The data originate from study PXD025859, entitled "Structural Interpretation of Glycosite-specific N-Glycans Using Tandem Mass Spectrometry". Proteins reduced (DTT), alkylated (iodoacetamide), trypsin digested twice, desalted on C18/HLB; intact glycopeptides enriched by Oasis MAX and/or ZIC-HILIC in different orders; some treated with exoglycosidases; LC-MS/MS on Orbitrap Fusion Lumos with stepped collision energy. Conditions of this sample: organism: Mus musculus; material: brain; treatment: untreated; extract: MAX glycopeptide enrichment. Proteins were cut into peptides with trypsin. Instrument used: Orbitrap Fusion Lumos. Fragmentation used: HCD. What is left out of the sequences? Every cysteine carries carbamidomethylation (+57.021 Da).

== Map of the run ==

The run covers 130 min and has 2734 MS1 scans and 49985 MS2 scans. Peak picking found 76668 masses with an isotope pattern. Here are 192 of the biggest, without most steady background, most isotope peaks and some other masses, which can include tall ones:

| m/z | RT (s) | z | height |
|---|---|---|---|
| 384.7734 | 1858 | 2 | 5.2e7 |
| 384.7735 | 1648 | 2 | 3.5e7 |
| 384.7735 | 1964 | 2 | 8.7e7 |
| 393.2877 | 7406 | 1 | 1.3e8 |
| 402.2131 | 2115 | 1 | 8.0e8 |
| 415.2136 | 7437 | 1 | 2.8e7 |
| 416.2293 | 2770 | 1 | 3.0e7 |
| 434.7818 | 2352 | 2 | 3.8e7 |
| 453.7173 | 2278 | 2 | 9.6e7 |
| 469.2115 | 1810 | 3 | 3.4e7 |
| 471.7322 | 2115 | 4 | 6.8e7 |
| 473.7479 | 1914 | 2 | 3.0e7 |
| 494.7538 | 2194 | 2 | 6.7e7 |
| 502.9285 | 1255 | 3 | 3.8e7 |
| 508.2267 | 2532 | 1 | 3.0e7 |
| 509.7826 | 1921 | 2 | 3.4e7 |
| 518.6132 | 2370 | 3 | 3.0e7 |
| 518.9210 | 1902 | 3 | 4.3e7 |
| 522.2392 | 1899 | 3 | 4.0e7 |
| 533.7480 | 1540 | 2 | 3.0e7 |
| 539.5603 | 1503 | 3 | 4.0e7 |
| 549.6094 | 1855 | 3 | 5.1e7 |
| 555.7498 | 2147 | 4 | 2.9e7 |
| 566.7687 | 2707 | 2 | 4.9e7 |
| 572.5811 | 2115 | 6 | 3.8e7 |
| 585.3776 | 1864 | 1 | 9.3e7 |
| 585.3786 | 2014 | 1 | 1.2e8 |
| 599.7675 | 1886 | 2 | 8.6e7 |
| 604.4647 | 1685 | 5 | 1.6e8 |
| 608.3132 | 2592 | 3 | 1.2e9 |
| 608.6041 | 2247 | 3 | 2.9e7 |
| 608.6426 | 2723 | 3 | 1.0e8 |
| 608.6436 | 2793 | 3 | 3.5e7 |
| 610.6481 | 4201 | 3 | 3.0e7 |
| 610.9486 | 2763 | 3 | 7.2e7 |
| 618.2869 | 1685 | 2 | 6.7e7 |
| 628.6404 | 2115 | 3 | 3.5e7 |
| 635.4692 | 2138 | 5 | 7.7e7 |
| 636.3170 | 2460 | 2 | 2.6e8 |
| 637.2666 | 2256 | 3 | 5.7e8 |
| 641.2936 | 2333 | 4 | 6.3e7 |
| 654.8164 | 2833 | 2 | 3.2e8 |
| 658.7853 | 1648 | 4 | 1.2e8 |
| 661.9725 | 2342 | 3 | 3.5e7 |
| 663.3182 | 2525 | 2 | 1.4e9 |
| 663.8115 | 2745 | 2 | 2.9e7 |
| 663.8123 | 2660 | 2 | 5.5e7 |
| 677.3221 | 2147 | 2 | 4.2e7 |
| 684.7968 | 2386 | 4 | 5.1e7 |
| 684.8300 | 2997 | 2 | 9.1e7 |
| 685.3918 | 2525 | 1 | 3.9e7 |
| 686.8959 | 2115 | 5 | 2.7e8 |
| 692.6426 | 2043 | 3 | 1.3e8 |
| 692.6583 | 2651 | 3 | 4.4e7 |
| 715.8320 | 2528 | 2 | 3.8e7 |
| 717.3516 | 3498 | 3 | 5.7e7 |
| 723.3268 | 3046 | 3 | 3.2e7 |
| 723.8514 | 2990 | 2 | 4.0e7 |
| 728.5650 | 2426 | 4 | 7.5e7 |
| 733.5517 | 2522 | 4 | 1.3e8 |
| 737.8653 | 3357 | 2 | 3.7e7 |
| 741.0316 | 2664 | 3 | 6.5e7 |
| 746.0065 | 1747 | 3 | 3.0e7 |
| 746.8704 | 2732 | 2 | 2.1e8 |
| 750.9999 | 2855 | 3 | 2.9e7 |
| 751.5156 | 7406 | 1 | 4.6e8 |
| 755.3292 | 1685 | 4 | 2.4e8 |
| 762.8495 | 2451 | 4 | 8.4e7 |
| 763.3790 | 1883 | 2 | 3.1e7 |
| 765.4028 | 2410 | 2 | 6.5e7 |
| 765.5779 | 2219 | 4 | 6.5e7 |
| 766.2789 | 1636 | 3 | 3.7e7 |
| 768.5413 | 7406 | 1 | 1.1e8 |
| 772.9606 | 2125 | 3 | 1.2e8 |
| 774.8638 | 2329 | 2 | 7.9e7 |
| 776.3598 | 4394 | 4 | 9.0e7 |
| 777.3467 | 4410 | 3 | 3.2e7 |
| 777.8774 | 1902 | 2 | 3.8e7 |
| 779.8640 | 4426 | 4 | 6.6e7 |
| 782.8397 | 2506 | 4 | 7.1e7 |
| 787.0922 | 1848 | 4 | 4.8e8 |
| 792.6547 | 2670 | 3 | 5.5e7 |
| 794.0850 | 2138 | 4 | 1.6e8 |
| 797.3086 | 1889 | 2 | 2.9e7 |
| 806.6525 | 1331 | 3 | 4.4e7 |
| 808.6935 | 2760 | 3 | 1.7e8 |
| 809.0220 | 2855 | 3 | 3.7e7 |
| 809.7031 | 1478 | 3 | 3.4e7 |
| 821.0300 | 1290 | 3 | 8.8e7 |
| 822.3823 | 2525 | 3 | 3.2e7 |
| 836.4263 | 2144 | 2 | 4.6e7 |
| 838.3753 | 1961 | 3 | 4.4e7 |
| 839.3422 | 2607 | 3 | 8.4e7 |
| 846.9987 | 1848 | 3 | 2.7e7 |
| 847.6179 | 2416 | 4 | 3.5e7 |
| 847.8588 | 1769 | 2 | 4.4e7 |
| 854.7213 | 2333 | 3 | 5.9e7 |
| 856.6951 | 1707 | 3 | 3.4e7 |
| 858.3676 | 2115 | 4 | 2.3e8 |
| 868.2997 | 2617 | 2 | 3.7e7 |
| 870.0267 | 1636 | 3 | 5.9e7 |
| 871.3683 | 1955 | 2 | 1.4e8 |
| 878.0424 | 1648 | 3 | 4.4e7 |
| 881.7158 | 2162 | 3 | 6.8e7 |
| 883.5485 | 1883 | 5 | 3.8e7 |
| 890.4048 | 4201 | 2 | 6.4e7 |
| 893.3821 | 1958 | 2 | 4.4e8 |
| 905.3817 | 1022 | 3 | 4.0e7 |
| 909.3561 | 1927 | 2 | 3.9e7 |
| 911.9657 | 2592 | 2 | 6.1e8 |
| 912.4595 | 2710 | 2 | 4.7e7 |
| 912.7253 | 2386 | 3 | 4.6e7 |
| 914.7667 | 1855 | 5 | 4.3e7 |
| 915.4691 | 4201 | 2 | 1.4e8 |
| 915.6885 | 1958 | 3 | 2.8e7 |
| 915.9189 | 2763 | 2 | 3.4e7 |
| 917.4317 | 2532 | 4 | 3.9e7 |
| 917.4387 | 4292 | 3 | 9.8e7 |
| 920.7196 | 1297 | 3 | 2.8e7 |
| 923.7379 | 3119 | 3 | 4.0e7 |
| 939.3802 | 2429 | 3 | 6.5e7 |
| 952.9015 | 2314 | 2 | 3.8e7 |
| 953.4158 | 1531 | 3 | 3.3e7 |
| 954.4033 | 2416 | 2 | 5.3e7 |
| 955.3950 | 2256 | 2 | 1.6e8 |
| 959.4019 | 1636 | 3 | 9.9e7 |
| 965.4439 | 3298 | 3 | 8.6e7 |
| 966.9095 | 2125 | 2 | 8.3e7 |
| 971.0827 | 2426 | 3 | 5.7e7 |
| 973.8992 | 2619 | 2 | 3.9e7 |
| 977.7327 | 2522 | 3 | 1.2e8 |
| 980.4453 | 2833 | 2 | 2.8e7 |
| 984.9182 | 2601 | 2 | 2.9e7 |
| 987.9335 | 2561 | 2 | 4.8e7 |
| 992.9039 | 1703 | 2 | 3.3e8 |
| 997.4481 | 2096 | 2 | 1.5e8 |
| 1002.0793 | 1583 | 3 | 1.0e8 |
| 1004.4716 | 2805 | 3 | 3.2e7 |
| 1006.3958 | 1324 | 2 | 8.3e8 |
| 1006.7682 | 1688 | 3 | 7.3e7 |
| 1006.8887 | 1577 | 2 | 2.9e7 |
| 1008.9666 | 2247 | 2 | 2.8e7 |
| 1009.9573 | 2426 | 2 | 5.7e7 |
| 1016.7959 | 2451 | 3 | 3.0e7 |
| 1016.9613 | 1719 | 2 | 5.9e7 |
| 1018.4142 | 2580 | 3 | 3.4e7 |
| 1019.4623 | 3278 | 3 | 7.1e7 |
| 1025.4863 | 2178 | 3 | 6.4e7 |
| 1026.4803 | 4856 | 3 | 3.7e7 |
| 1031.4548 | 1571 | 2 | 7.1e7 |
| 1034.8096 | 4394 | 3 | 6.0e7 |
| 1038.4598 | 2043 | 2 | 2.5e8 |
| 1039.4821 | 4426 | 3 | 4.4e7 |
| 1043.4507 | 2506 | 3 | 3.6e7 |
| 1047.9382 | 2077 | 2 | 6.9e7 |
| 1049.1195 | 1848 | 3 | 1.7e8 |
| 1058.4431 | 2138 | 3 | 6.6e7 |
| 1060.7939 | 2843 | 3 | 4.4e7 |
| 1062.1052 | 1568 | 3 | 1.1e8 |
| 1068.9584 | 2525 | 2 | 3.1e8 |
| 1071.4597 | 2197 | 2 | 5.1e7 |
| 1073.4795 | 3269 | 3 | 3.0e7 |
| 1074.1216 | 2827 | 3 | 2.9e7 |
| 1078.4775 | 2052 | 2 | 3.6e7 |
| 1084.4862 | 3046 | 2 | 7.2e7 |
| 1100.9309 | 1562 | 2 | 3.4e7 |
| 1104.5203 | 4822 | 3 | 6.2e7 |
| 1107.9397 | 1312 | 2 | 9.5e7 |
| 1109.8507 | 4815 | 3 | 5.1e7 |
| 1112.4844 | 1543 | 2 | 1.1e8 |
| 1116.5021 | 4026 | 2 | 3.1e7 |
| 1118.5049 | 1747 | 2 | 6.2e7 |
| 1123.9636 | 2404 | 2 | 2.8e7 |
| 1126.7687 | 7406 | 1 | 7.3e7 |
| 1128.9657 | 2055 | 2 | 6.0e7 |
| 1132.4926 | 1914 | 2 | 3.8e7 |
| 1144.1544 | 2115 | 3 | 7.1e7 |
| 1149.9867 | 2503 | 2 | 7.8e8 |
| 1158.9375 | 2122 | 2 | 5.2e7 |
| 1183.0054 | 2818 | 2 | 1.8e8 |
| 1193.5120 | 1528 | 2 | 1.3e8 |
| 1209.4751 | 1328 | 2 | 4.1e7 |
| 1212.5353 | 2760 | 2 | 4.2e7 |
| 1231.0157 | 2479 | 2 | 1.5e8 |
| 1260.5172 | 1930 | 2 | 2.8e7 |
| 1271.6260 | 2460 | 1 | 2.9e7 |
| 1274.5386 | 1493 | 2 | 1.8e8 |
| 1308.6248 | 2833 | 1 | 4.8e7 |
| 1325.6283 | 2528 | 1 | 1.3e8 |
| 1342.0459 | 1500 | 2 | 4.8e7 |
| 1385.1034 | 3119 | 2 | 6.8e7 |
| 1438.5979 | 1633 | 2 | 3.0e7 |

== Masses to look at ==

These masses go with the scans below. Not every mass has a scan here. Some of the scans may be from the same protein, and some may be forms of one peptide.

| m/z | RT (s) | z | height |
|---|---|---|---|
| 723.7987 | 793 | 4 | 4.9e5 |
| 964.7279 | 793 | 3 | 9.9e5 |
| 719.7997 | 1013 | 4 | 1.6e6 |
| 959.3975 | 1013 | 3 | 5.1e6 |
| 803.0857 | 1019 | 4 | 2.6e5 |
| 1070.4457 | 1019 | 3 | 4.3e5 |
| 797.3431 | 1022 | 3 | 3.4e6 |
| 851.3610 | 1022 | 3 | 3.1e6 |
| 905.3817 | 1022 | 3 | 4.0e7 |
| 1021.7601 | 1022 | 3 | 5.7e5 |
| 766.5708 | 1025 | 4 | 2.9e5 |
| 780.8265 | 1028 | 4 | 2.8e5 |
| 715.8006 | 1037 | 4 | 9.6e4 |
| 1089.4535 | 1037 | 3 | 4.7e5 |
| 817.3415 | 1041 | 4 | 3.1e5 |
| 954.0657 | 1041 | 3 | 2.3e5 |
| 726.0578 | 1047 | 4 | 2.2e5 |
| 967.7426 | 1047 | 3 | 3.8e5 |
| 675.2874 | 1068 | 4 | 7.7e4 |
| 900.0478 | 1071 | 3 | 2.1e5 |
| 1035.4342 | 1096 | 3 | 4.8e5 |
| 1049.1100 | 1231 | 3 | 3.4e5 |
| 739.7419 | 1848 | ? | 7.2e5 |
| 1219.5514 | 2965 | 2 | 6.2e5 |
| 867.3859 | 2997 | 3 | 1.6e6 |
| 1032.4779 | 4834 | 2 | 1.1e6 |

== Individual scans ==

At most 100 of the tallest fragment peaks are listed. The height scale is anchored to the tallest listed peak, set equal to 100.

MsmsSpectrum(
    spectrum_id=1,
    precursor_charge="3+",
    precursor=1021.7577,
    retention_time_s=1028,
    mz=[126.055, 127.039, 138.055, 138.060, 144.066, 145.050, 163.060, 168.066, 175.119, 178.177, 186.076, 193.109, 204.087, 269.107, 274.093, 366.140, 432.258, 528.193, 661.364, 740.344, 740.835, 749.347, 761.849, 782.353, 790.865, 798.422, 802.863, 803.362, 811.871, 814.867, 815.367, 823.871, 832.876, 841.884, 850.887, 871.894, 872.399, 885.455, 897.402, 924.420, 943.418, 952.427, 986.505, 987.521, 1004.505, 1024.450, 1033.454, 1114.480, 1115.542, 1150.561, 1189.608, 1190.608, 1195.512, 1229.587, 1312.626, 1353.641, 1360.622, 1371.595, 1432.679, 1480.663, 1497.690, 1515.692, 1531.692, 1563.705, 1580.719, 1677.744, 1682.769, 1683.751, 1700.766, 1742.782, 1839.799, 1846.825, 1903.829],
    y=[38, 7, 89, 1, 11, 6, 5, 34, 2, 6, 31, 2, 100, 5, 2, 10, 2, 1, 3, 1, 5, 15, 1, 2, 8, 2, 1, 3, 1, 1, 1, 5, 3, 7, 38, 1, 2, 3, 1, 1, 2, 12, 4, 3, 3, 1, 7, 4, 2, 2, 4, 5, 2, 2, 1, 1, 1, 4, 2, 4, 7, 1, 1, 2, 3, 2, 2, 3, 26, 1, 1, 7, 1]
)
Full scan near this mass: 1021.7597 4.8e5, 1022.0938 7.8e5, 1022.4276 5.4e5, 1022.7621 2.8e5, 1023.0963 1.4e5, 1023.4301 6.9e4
Peaks accounted for: 175.119 y1 +R, 432.258 y4 +GSL, 661.364 y6 +TQ, 798.422 y7 +H, 885.455 y8 +S, 986.505 y9 +T, 1115.542 y10 +E, 1229.587 y11 +N, 1360.622 y12 +M, 269.107 b2 +HM, 138.055 HexNAc fragment, 144.066 HexNAc fragment, 168.066 HexNAc-2H2O, 186.076 HexNAc-H2O, 204.087 HexNAc, 366.140 HexHexNAc, 528.193 Hex2HexNAc, 749.347 Y0^2+, 850.887 Y1^2+, 952.427 Y2^2+, 1033.454 Y3^2+, 1114.480 Y4^2+, 1195.512 Y5^2+, 1497.690 Y0, 1700.766 Y1, 1846.825 Y1+Fuc
Proposed peptide: HMN(HexNAc3Hex5Fuc1)ETSHTQGSLR, fairly high

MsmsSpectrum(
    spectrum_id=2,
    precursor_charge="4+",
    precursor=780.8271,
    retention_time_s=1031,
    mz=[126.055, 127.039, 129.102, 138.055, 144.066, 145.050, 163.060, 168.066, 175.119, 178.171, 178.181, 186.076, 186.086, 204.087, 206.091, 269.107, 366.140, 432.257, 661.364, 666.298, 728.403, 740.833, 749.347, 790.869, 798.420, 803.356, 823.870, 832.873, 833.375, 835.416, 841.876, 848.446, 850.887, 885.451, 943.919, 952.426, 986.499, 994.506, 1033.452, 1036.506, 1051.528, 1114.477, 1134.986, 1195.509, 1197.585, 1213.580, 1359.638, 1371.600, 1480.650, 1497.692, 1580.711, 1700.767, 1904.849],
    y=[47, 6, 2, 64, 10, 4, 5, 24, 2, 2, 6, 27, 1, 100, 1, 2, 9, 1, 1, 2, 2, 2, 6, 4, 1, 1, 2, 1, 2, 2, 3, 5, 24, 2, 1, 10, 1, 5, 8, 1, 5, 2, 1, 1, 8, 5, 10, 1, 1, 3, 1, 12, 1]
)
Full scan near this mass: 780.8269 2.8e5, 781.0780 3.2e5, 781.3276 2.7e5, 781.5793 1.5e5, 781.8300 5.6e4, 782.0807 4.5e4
Peaks accounted for: 175.119 y1 +R, 432.257 y4 +GSL, 661.364 y6 +TQ, 798.420 y7 +H, 885.451 y8 +S, 986.499 y9 +T, 269.107 b2 +HM, 138.055 HexNAc fragment, 144.066 HexNAc fragment, 168.066 HexNAc-2H2O, 186.076 HexNAc-H2O, 204.087 HexNAc, 366.140 HexHexNAc, 749.347 Y0^2+, 850.887 Y1^2+, 952.426 Y2^2+, 1033.452 Y3^2+, 1114.477 Y4^2+, 1195.509 Y5^2+, 1497.692 Y0, 1700.767 Y1, 186.086 internal QG
Proposed peptide: HMN(HexNAc4Hex5)ETSHTQGSLR, fairly high

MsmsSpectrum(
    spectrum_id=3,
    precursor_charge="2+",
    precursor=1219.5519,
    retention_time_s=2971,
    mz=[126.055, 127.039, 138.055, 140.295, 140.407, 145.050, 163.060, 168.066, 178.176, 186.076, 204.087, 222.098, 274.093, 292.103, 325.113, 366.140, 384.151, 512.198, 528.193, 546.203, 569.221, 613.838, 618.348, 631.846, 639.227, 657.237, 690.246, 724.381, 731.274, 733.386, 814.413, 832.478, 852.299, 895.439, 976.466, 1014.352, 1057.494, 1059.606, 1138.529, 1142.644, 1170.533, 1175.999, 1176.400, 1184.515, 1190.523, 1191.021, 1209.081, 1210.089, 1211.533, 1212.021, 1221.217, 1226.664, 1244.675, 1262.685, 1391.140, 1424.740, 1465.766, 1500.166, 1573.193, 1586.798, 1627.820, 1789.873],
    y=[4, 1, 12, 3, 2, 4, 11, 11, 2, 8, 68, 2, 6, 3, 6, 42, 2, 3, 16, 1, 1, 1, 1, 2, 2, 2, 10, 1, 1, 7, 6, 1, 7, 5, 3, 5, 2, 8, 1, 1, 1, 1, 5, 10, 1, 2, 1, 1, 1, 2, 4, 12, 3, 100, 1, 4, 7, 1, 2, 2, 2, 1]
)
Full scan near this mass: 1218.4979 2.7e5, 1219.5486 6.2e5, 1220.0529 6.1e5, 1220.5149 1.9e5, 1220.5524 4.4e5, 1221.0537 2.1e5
Peaks accounted for: 618.348 y6, 832.478 y8 +TI, 138.055 HexNAc fragment, 168.066 HexNAc-2H2O, 186.076 HexNAc-H2O, 204.087 HexNAc, 366.140 HexHexNAc, 528.193 Hex2HexNAc, 631.846 Y1^2+, 733.386 Y2^2+, 814.413 Y3^2+, 895.439 Y4^2+, 976.466 Y5^2+, 1059.606 Y0, 1262.685 Y1, 1465.766 Y2, 1627.820 Y3, 1789.873 Y4
Proposed peptide: NLTIVDSGLK carrying about 1378 Da of N-glycan of unsettled composition, fairly high

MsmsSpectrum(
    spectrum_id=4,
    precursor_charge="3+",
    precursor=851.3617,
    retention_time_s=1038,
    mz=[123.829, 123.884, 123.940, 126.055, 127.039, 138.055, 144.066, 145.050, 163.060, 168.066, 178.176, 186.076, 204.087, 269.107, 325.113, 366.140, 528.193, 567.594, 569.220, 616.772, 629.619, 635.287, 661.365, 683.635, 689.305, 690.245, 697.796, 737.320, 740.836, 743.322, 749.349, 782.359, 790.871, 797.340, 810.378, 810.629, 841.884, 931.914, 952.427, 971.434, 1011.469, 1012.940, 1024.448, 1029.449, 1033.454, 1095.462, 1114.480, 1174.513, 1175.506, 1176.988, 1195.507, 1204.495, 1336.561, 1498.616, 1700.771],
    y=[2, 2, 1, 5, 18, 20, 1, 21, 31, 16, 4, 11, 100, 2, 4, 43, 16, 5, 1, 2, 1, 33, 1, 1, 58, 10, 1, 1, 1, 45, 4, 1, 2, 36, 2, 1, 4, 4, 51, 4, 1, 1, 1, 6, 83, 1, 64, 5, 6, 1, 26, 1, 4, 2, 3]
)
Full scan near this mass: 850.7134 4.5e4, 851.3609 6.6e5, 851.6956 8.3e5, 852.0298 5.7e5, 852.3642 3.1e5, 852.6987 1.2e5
Peaks accounted for: -
Proposed peptide: not identified

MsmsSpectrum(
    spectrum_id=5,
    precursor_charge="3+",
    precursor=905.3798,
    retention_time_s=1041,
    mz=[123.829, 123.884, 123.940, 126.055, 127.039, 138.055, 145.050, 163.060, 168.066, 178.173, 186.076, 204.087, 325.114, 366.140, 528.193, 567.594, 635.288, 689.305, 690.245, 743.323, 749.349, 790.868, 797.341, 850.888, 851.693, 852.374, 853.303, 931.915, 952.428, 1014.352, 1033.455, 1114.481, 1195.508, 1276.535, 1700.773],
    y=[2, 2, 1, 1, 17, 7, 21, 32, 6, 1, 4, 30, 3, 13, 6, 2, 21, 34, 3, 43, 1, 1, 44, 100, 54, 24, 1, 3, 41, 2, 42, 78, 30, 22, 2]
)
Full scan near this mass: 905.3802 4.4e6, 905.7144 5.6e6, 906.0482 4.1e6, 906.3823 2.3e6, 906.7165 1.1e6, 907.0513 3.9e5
Peaks accounted for: -
Proposed peptide: unknown

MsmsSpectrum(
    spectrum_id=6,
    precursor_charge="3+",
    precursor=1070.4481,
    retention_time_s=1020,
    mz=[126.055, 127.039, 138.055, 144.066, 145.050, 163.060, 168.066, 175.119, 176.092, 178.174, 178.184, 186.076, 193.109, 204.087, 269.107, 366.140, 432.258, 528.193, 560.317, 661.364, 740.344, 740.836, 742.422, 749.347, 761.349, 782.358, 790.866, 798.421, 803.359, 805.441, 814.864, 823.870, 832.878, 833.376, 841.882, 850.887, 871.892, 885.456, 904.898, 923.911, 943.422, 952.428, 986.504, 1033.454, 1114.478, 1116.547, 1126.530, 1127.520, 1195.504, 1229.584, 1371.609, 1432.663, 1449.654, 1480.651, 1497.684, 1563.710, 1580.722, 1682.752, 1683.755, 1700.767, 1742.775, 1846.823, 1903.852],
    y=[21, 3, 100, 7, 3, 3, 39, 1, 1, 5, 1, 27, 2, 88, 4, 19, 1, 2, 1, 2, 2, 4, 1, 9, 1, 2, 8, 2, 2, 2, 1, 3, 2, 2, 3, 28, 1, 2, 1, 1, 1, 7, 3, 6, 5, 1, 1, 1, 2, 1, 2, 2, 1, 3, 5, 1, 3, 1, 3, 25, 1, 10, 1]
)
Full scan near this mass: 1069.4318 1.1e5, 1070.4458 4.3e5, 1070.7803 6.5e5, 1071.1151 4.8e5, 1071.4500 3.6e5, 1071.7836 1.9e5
Peaks accounted for: 175.119 y1 +R, 432.258 y4 +GSL, 560.317 y5 +Q, 661.364 y6 +T, 798.421 y7 +H, 885.456 y8 +S, 986.504 y9 +T, 1229.584 y11 +NE, 269.107 b2 +HM, 138.055 HexNAc fragment, 144.066 HexNAc fragment, 168.066 HexNAc-2H2O, 186.076 HexNAc-H2O, 204.087 HexNAc, 366.140 HexHexNAc, 528.193 Hex2HexNAc, 749.347 Y0^2+, 850.887 Y1^2+, 923.911 Y1+Fuc^2+, 952.428 Y2^2+, 1033.454 Y3^2+, 1114.478 Y4^2+, 1195.504 Y5^2+, 1497.684 Y0, 1700.767 Y1, 1846.823 Y1+Fuc, 1903.852 Y2
Proposed peptide: HMNETSHTQGSLR plus an N-glycan near 1712 Da; its composition is open, fairly high

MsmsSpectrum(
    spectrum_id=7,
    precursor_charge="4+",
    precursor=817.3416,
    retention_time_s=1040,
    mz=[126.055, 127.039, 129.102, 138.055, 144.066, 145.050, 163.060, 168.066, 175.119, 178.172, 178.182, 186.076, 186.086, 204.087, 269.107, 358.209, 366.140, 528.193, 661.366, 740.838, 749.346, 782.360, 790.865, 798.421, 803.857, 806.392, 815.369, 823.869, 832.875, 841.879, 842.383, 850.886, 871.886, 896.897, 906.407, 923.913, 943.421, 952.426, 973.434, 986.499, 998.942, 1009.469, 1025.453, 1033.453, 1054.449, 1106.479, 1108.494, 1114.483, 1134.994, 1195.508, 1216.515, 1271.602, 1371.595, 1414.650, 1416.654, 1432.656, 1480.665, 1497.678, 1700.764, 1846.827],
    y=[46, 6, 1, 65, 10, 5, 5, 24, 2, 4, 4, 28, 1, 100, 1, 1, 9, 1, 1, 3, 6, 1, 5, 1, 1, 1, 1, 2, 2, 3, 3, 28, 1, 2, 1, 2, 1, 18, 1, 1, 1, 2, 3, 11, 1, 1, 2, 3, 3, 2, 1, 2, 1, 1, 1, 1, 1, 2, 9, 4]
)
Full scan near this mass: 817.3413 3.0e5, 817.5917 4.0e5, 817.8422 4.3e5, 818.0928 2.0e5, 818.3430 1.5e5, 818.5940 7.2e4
Peaks accounted for: 175.119 y1 +R, 661.366 y6, 798.421 y7 +H, 986.499 y9 +TS, 269.107 b2 +HM, 358.209 y3-NH3, 138.055 HexNAc fragment, 144.066 HexNAc fragment, 168.066 HexNAc-2H2O, 186.076 HexNAc-H2O, 204.087 HexNAc, 366.140 HexHexNAc, 528.193 Hex2HexNAc, 749.346 Y0^2+, 850.886 Y1^2+, 923.913 Y1+Fuc^2+, 952.426 Y2^2+, 1025.453 Y2+Fuc^2+, 1033.453 Y3^2+, 1114.483 Y4^2+, 1195.508 Y5^2+, 1497.678 Y0, 1700.764 Y1, 1846.827 Y1+Fuc, 186.086 internal QG
Proposed peptide: HMN(HexNAc4Hex5Fuc1)ETSHTQGSLR, fairly high

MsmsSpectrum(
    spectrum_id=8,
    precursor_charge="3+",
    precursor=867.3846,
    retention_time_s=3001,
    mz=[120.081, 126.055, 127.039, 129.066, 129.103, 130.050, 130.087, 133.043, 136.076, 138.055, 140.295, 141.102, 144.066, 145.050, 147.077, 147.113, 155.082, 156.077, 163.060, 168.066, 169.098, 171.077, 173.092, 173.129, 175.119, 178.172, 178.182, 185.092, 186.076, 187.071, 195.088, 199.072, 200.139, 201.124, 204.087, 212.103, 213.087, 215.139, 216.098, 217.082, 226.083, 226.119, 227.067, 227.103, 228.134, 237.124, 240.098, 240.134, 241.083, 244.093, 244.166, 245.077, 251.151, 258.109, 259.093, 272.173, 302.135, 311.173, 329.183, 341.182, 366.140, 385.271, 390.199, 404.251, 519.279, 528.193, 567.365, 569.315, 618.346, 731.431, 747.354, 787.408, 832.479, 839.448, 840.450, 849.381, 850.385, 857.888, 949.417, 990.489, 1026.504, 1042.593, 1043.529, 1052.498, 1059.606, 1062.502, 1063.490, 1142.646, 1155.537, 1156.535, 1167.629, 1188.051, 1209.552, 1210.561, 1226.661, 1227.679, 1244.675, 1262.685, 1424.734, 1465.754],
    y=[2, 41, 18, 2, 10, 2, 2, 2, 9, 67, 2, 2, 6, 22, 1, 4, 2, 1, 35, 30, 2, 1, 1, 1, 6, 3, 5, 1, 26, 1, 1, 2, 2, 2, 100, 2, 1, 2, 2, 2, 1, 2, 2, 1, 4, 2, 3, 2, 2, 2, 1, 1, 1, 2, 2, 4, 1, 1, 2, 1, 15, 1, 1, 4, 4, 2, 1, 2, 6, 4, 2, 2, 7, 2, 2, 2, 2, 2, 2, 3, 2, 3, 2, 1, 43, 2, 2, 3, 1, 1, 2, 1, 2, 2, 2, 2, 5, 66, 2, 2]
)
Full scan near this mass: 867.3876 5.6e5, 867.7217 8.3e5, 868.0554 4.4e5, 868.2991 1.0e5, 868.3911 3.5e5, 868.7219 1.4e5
Peaks accounted for: 147.113 y1 +K, 404.251 y4 +SGL, 519.279 y5 +D, 618.346 y6 +V, 731.431 y7 +I, 832.479 y8 +T, 228.134 b2 +NL, 329.183 b3 +T, 129.103 y1-H2O, 130.087 y1-NH3, 311.173 b3-H2O, 200.139 a2, 138.055 HexNAc fragment, 144.066 HexNAc fragment, 168.066 HexNAc-2H2O, 186.076 HexNAc-H2O, 204.087 HexNAc, 366.140 HexHexNAc, 528.193 Hex2HexNAc, 1059.606 Y0, 1262.685 Y1, 1465.754 Y2, 215.139 internal LT, 302.135 internal VDS
Proposed peptide: N(HexNAc2Hex7)LTIVDSGLK, fairly high

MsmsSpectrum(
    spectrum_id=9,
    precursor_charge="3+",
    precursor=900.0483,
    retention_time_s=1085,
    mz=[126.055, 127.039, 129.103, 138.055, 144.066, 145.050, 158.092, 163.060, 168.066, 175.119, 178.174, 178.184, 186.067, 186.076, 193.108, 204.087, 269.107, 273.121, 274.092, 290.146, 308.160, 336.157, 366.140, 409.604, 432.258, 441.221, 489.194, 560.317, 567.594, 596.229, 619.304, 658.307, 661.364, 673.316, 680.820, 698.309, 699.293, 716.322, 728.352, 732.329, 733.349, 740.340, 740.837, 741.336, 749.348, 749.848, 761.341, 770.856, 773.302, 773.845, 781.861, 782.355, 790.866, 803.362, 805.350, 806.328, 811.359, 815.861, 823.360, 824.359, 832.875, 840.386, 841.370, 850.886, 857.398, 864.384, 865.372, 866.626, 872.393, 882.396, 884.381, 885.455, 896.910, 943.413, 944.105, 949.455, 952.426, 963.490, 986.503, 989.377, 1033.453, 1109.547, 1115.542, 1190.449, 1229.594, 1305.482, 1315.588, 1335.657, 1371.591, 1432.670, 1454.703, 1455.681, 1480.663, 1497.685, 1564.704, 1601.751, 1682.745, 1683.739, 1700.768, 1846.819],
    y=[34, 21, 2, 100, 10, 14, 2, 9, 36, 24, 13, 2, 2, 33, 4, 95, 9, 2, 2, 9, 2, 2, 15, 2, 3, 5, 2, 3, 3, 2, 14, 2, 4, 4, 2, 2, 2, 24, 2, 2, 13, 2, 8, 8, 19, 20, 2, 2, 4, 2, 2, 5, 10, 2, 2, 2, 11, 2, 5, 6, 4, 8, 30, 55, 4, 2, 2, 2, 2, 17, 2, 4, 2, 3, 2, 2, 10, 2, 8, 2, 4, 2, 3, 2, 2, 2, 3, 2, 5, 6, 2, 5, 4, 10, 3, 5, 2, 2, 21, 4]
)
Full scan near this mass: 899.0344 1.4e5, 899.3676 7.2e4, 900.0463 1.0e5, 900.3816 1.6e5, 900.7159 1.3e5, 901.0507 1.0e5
Peaks accounted for: 175.119 y1 +R, 432.258 y4 +GSL, 560.317 y5 +Q, 661.364 y6 +T, 885.455 y8 +SH, 986.503 y9 +T, 1115.542 y10 +E, 1229.594 y11 +N, 680.820 y12^2+ +M, 269.107 b2 +HM, 158.092 y1-NH3, 138.055 HexNAc fragment, 144.066 HexNAc fragment, 168.066 HexNAc-2H2O, 186.076 HexNAc-H2O, 204.087 HexNAc, 366.140 HexHexNAc, 567.594 Y1^3+, 749.348 Y0^2+, 850.886 Y1^2+, 952.426 Y2^2+, 1033.453 Y3^2+, 1497.685 Y0, 1700.768 Y1, 1846.819 Y1+Fuc, 273.121 internal QGS, 749.848 Y0^2+ isotope
Proposed peptide: HMN(HexNAc2Hex4Fuc1)ETSHTQGSLR, fairly high

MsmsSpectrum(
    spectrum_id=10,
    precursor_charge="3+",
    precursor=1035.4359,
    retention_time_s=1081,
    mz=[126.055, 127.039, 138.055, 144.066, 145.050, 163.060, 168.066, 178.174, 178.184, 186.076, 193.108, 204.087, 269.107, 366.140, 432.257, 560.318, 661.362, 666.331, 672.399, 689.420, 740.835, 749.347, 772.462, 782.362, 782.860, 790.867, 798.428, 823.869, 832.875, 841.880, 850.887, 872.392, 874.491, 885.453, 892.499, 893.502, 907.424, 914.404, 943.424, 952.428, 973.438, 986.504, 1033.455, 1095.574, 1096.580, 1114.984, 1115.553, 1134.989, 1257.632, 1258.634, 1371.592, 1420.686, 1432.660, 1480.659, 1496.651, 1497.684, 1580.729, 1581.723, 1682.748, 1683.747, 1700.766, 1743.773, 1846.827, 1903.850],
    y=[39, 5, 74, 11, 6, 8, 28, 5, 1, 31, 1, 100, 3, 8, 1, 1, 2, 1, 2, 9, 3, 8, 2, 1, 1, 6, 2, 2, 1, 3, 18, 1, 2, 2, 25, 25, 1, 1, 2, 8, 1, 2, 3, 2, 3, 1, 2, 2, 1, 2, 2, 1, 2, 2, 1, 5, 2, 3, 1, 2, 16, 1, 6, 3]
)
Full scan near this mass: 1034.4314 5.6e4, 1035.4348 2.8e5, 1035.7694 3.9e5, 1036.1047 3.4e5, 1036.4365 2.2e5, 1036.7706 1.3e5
Peaks accounted for: 432.257 y4, 560.318 y5 +Q, 661.362 y6 +T, 798.428 y7 +H, 885.453 y8 +S, 986.504 y9 +T, 1115.553 y10 +E, 269.107 b2 +HM, 138.055 HexNAc fragment, 144.066 HexNAc fragment, 168.066 HexNAc-2H2O, 186.076 HexNAc-H2O, 204.087 HexNAc, 366.140 HexHexNAc, 749.347 Y0^2+, 850.887 Y1^2+, 952.428 Y2^2+, 1033.455 Y3^2+, 1497.684 Y0, 1700.766 Y1, 1846.827 Y1+Fuc, 1903.850 Y2
Proposed peptide: HMN(HexNAc4Hex4Fuc1)ETSHTQGSLR, fairly high

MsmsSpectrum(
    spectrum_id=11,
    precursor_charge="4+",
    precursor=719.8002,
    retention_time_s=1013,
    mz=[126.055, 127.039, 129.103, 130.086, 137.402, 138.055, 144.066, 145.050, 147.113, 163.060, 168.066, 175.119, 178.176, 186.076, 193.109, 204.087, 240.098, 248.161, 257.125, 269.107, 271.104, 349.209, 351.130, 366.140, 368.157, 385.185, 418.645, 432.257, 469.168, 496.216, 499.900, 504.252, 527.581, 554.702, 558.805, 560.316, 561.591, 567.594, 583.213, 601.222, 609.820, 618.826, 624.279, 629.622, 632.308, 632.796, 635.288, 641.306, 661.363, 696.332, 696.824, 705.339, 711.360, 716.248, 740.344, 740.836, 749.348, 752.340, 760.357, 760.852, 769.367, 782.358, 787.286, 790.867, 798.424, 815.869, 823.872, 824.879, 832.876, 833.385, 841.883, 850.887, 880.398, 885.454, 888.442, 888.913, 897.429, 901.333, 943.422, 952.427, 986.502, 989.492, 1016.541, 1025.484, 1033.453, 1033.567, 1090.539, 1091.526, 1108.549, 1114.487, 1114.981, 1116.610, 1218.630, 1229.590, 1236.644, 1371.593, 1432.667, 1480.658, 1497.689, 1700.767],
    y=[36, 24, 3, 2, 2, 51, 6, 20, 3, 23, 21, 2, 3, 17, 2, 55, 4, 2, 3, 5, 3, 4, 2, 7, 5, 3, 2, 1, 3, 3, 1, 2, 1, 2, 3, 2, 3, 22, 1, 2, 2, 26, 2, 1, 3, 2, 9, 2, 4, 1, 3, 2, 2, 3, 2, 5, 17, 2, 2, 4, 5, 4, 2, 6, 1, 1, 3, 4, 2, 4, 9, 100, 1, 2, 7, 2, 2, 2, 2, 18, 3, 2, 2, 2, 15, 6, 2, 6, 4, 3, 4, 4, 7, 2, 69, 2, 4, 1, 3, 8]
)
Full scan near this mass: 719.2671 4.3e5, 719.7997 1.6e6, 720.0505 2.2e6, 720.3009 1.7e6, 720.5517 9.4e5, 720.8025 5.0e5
Peaks accounted for: 175.119 y1 +R, 432.257 y4 +GSL, 560.316 y5 +Q, 661.363 y6 +T, 798.424 y7 +H, 885.454 y8 +S, 986.502 y9 +T, 1229.590 y11 +NE, 269.107 b2 +HM, 138.055 HexNAc fragment, 144.066 HexNAc fragment, 168.066 HexNAc-2H2O, 186.076 HexNAc-H2O, 204.087 HexNAc, 366.140 HexHexNAc, 499.900 Y0^3+, 567.594 Y1^3+, 635.288 Y2^3+, 749.348 Y0^2+, 850.887 Y1^2+, 952.427 Y2^2+, 1033.453 Y3^2+, 1114.487 Y4^2+, 1497.689 Y0, 1700.767 Y1, 1114.981 Y4^2+ isotope
Proposed peptide: HMN(HexNAc2Hex6)ETSHTQGSLR, fairly high

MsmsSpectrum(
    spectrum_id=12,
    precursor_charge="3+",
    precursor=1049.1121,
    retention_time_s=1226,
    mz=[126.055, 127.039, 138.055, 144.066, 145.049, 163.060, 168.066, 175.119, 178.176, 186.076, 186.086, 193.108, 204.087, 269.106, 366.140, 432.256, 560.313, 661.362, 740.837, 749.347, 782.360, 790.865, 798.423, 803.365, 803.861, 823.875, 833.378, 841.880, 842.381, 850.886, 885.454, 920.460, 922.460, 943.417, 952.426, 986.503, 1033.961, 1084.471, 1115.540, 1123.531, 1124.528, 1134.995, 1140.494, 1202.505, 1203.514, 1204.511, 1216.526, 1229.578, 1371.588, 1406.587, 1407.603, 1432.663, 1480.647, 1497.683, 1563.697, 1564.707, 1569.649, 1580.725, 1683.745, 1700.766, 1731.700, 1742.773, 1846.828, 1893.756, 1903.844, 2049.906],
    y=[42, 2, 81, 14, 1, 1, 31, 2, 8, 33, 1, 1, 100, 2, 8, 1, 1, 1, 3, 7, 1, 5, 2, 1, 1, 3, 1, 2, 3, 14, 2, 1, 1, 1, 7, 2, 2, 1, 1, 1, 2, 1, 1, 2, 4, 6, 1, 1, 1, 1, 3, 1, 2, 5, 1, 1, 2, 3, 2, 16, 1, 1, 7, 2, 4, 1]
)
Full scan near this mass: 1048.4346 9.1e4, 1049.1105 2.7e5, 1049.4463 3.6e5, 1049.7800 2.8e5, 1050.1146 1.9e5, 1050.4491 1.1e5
Peaks accounted for: 175.119 y1 +R, 432.256 y4 +GSL, 560.313 y5 +Q, 661.362 y6 +T, 798.423 y7 +H, 885.454 y8 +S, 986.503 y9 +T, 1115.540 y10 +E, 1229.578 y11 +N, 269.106 b2 +HM, 138.055 HexNAc fragment, 144.066 HexNAc fragment, 168.066 HexNAc-2H2O, 186.076 HexNAc-H2O, 204.087 HexNAc, 366.140 HexHexNAc, 749.347 Y0^2+, 850.886 Y1^2+, 952.426 Y2^2+, 1497.683 Y0, 1700.766 Y1, 1846.828 Y1+Fuc, 1903.844 Y2, 2049.906 Y2+Fuc, 186.086 internal QG
Proposed peptide: HMNETSHTQGSLR, glycosylated (about 1648 Da of glycan, composition uncertain), fairly high

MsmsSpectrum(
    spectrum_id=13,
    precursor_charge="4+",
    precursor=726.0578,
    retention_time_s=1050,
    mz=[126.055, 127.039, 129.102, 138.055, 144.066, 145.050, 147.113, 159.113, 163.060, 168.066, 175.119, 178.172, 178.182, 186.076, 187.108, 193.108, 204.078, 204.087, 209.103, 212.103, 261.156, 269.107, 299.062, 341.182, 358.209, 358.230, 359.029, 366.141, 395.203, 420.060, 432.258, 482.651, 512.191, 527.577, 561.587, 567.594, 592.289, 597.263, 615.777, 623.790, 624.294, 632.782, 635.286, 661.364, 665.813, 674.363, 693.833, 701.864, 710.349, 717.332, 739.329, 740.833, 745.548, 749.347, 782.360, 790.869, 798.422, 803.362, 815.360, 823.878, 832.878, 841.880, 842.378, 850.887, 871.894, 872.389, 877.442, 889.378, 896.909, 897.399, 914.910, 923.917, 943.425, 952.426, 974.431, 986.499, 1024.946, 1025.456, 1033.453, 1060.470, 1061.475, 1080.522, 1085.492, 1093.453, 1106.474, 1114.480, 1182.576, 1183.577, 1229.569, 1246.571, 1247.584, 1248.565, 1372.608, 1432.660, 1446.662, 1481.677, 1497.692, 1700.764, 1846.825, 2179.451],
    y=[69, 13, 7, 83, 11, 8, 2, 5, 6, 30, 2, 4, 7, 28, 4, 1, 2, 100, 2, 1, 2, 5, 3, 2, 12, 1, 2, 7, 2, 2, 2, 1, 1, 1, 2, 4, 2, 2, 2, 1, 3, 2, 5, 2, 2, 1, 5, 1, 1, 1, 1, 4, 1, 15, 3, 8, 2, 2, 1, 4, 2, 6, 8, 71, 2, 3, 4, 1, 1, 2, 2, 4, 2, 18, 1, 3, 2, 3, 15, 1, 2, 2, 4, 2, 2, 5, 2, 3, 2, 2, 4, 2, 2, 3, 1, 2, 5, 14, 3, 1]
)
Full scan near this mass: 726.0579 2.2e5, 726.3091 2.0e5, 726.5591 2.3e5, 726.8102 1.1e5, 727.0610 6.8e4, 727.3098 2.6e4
Peaks accounted for: 175.119 y1 +R, 432.258 y4 +GSL, 661.364 y6 +TQ, 798.422 y7 +H, 986.499 y9 +TS, 269.107 b2 +HM, 358.209 y3-NH3, 138.055 HexNAc fragment, 144.066 HexNAc fragment, 168.066 HexNAc-2H2O, 186.076 HexNAc-H2O, 204.087 HexNAc, 366.141 HexHexNAc, 567.594 Y1^3+, 635.286 Y2^3+, 749.347 Y0^2+, 850.887 Y1^2+, 923.917 Y1+Fuc^2+, 952.426 Y2^2+, 1025.456 Y2+Fuc^2+, 1033.453 Y3^2+, 1114.480 Y4^2+, 1497.692 Y0, 1700.764 Y1, 1846.825 Y1+Fuc
Proposed peptide: HMN(HexNAc3Hex4Fuc1)ETSHTQGSLR, fairly high

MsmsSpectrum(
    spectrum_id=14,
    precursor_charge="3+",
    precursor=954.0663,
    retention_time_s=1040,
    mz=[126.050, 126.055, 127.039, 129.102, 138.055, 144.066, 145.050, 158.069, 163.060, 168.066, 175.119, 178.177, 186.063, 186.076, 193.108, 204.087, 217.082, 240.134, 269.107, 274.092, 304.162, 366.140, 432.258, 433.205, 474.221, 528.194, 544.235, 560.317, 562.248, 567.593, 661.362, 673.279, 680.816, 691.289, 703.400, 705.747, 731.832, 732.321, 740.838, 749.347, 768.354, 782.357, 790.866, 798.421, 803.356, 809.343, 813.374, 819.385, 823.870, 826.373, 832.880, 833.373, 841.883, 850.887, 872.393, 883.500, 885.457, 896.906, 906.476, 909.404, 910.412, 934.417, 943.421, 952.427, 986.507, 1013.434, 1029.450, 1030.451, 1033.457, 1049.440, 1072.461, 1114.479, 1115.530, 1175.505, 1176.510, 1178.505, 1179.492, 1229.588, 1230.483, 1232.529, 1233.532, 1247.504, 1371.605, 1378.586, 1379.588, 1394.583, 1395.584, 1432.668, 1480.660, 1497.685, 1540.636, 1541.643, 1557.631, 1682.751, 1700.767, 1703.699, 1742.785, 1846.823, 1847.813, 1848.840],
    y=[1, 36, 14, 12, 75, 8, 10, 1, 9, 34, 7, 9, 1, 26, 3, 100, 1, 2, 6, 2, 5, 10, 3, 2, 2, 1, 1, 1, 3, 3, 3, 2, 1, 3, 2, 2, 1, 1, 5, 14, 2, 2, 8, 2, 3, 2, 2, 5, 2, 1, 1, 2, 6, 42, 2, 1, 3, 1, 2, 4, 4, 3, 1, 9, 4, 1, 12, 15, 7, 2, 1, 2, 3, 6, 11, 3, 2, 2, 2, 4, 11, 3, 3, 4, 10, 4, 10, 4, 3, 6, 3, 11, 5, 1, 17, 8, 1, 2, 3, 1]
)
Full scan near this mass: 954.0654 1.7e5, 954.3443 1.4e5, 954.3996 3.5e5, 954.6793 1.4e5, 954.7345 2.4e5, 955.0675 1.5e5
Peaks accounted for: 175.119 y1 +R, 432.258 y4 +GSL, 560.317 y5 +Q, 661.362 y6 +T, 798.421 y7 +H, 885.457 y8 +S, 986.507 y9 +T, 1115.530 y10 +E, 1229.588 y11 +N, 680.816 y12^2+ +M, 269.107 b2 +HM, 126.050 b2-H2O^2+, 138.055 HexNAc fragment, 144.066 HexNAc fragment, 168.066 HexNAc-2H2O, 186.076 HexNAc-H2O, 204.087 HexNAc, 366.140 HexHexNAc, 528.194 Hex2HexNAc, 567.593 Y1^3+, 749.347 Y0^2+, 850.887 Y1^2+, 952.427 Y2^2+, 1033.457 Y3^2+, 1114.479 Y4^2+, 1497.685 Y0, 1700.767 Y1, 1846.823 Y1+Fuc, 1847.813 Y1+Fuc isotope
Proposed peptide: HMN(HexNAc2Hex5Fuc1)ETSHTQGSLR, fairly high

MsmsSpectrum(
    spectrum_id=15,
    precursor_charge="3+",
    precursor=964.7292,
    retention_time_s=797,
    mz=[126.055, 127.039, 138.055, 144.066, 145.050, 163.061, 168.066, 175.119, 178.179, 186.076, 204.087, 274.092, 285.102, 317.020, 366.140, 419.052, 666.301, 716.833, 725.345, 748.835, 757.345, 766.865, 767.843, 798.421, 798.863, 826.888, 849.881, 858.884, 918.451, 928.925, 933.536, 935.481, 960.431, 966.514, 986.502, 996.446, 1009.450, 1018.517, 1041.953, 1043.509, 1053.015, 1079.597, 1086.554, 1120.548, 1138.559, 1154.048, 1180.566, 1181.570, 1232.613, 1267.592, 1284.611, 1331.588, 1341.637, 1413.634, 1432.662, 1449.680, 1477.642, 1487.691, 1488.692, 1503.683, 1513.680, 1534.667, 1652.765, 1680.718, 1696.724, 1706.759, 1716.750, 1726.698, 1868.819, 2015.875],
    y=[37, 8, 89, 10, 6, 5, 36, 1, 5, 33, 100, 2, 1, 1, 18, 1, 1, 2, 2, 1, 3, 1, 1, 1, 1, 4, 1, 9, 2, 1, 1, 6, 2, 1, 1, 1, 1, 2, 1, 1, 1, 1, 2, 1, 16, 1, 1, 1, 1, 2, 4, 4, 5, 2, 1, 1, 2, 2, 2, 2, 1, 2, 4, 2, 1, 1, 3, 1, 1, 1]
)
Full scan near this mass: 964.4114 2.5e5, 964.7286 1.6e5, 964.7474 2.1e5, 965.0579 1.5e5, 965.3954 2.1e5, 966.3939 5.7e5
Peaks accounted for: 175.119 y1 +R, 798.421 y7, 986.502 y9 +TS, 285.102 b2 +HM(ox), 138.055 HexNAc fragment, 144.066 HexNAc fragment, 168.066 HexNAc-2H2O, 186.076 HexNAc-H2O, 204.087 HexNAc, 366.140 HexHexNAc, 757.345 Y0^2+, 858.884 Y1^2+, 960.431 Y2^2+, 1513.680 Y0, 1716.750 Y1
Proposed peptide: HM(ox)N(HexNAc2Hex6)ETSHTQGSLR, fairly high

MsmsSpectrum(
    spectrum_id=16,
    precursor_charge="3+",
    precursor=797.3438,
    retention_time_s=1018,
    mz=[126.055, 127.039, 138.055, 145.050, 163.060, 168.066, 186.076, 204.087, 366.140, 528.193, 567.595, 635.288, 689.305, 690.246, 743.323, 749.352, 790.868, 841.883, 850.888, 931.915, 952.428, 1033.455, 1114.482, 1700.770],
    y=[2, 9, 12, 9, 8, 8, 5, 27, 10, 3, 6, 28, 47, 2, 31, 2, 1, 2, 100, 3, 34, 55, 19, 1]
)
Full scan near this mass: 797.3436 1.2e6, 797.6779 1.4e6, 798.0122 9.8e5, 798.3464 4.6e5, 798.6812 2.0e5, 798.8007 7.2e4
Peaks accounted for: -
Proposed peptide: unassigned

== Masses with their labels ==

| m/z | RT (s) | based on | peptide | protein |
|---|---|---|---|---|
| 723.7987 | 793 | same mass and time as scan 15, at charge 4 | HM(ox)N(HexNAc2Hex6)ETSHTQGSLR | Ntrk2 |
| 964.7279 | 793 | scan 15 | HM(ox)N(HexNAc2Hex6)ETSHTQGSLR | Ntrk2 |
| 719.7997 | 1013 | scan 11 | HMN(HexNAc2Hex6)ETSHTQGSLR | Ntrk2 |
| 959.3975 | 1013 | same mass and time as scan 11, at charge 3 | HMN(HexNAc2Hex6)ETSHTQGSLR | Ntrk2 |
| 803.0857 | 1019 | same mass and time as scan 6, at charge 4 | HMNETSHTQGSLR plus an N-glycan near 1712 Da; its composition is open | Ntrk2 |
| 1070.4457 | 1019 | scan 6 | HMNETSHTQGSLR plus an N-glycan near 1712 Da; its composition is open | Ntrk2 |
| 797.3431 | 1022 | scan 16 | unknown | - |
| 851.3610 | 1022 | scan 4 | unknown | - |
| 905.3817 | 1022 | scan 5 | unknown | - |
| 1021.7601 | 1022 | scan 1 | HMN(HexNAc3Hex5Fuc1)ETSHTQGSLR | Ntrk2 |
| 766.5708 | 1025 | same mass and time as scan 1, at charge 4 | HMN(HexNAc3Hex5Fuc1)ETSHTQGSLR | Ntrk2 |
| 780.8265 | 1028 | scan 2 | HMN(HexNAc4Hex5)ETSHTQGSLR | Ntrk2 |
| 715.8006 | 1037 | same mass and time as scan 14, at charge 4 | HMN(HexNAc2Hex5Fuc1)ETSHTQGSLR | Ntrk2 |
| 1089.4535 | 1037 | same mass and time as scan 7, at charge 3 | HMN(HexNAc4Hex5Fuc1)ETSHTQGSLR | Ntrk2 |
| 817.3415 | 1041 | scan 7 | HMN(HexNAc4Hex5Fuc1)ETSHTQGSLR | Ntrk2 |
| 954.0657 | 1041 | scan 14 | HMN(HexNAc2Hex5Fuc1)ETSHTQGSLR | Ntrk2 |
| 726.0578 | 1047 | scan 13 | HMN(HexNAc3Hex4Fuc1)ETSHTQGSLR | Ntrk2 |
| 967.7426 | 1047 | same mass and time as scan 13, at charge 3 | HMN(HexNAc3Hex4Fuc1)ETSHTQGSLR | Ntrk2 |
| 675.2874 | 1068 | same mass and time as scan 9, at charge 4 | HMN(HexNAc2Hex4Fuc1)ETSHTQGSLR | Ntrk2 |
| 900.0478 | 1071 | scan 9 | HMN(HexNAc2Hex4Fuc1)ETSHTQGSLR | Ntrk2 |
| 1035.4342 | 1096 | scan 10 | HMN(HexNAc4Hex4Fuc1)ETSHTQGSLR | Ntrk2 |
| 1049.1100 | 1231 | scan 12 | HMNETSHTQGSLR plus an N-glycan near 1648 Da; its composition is open | Ntrk2 |
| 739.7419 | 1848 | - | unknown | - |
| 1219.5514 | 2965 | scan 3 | NLTIVDSGLK, glycosylated (about 1378 Da of glycan, composition uncertain) | Ntrk2 |
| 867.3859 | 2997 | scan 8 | N(HexNAc2Hex7)LTIVDSGLK | Ntrk2 |
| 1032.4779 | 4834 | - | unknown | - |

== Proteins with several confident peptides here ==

- Scans 1, 2, 3, 6, 7, 8, 9, 10, 11, 12, 13, 14 and 15: 2 peptides of BDNF/NT-3 growth factors receptor (Ntrk2, P15209). These scans cover residues 95-104 and 239-251 of its 821 residues.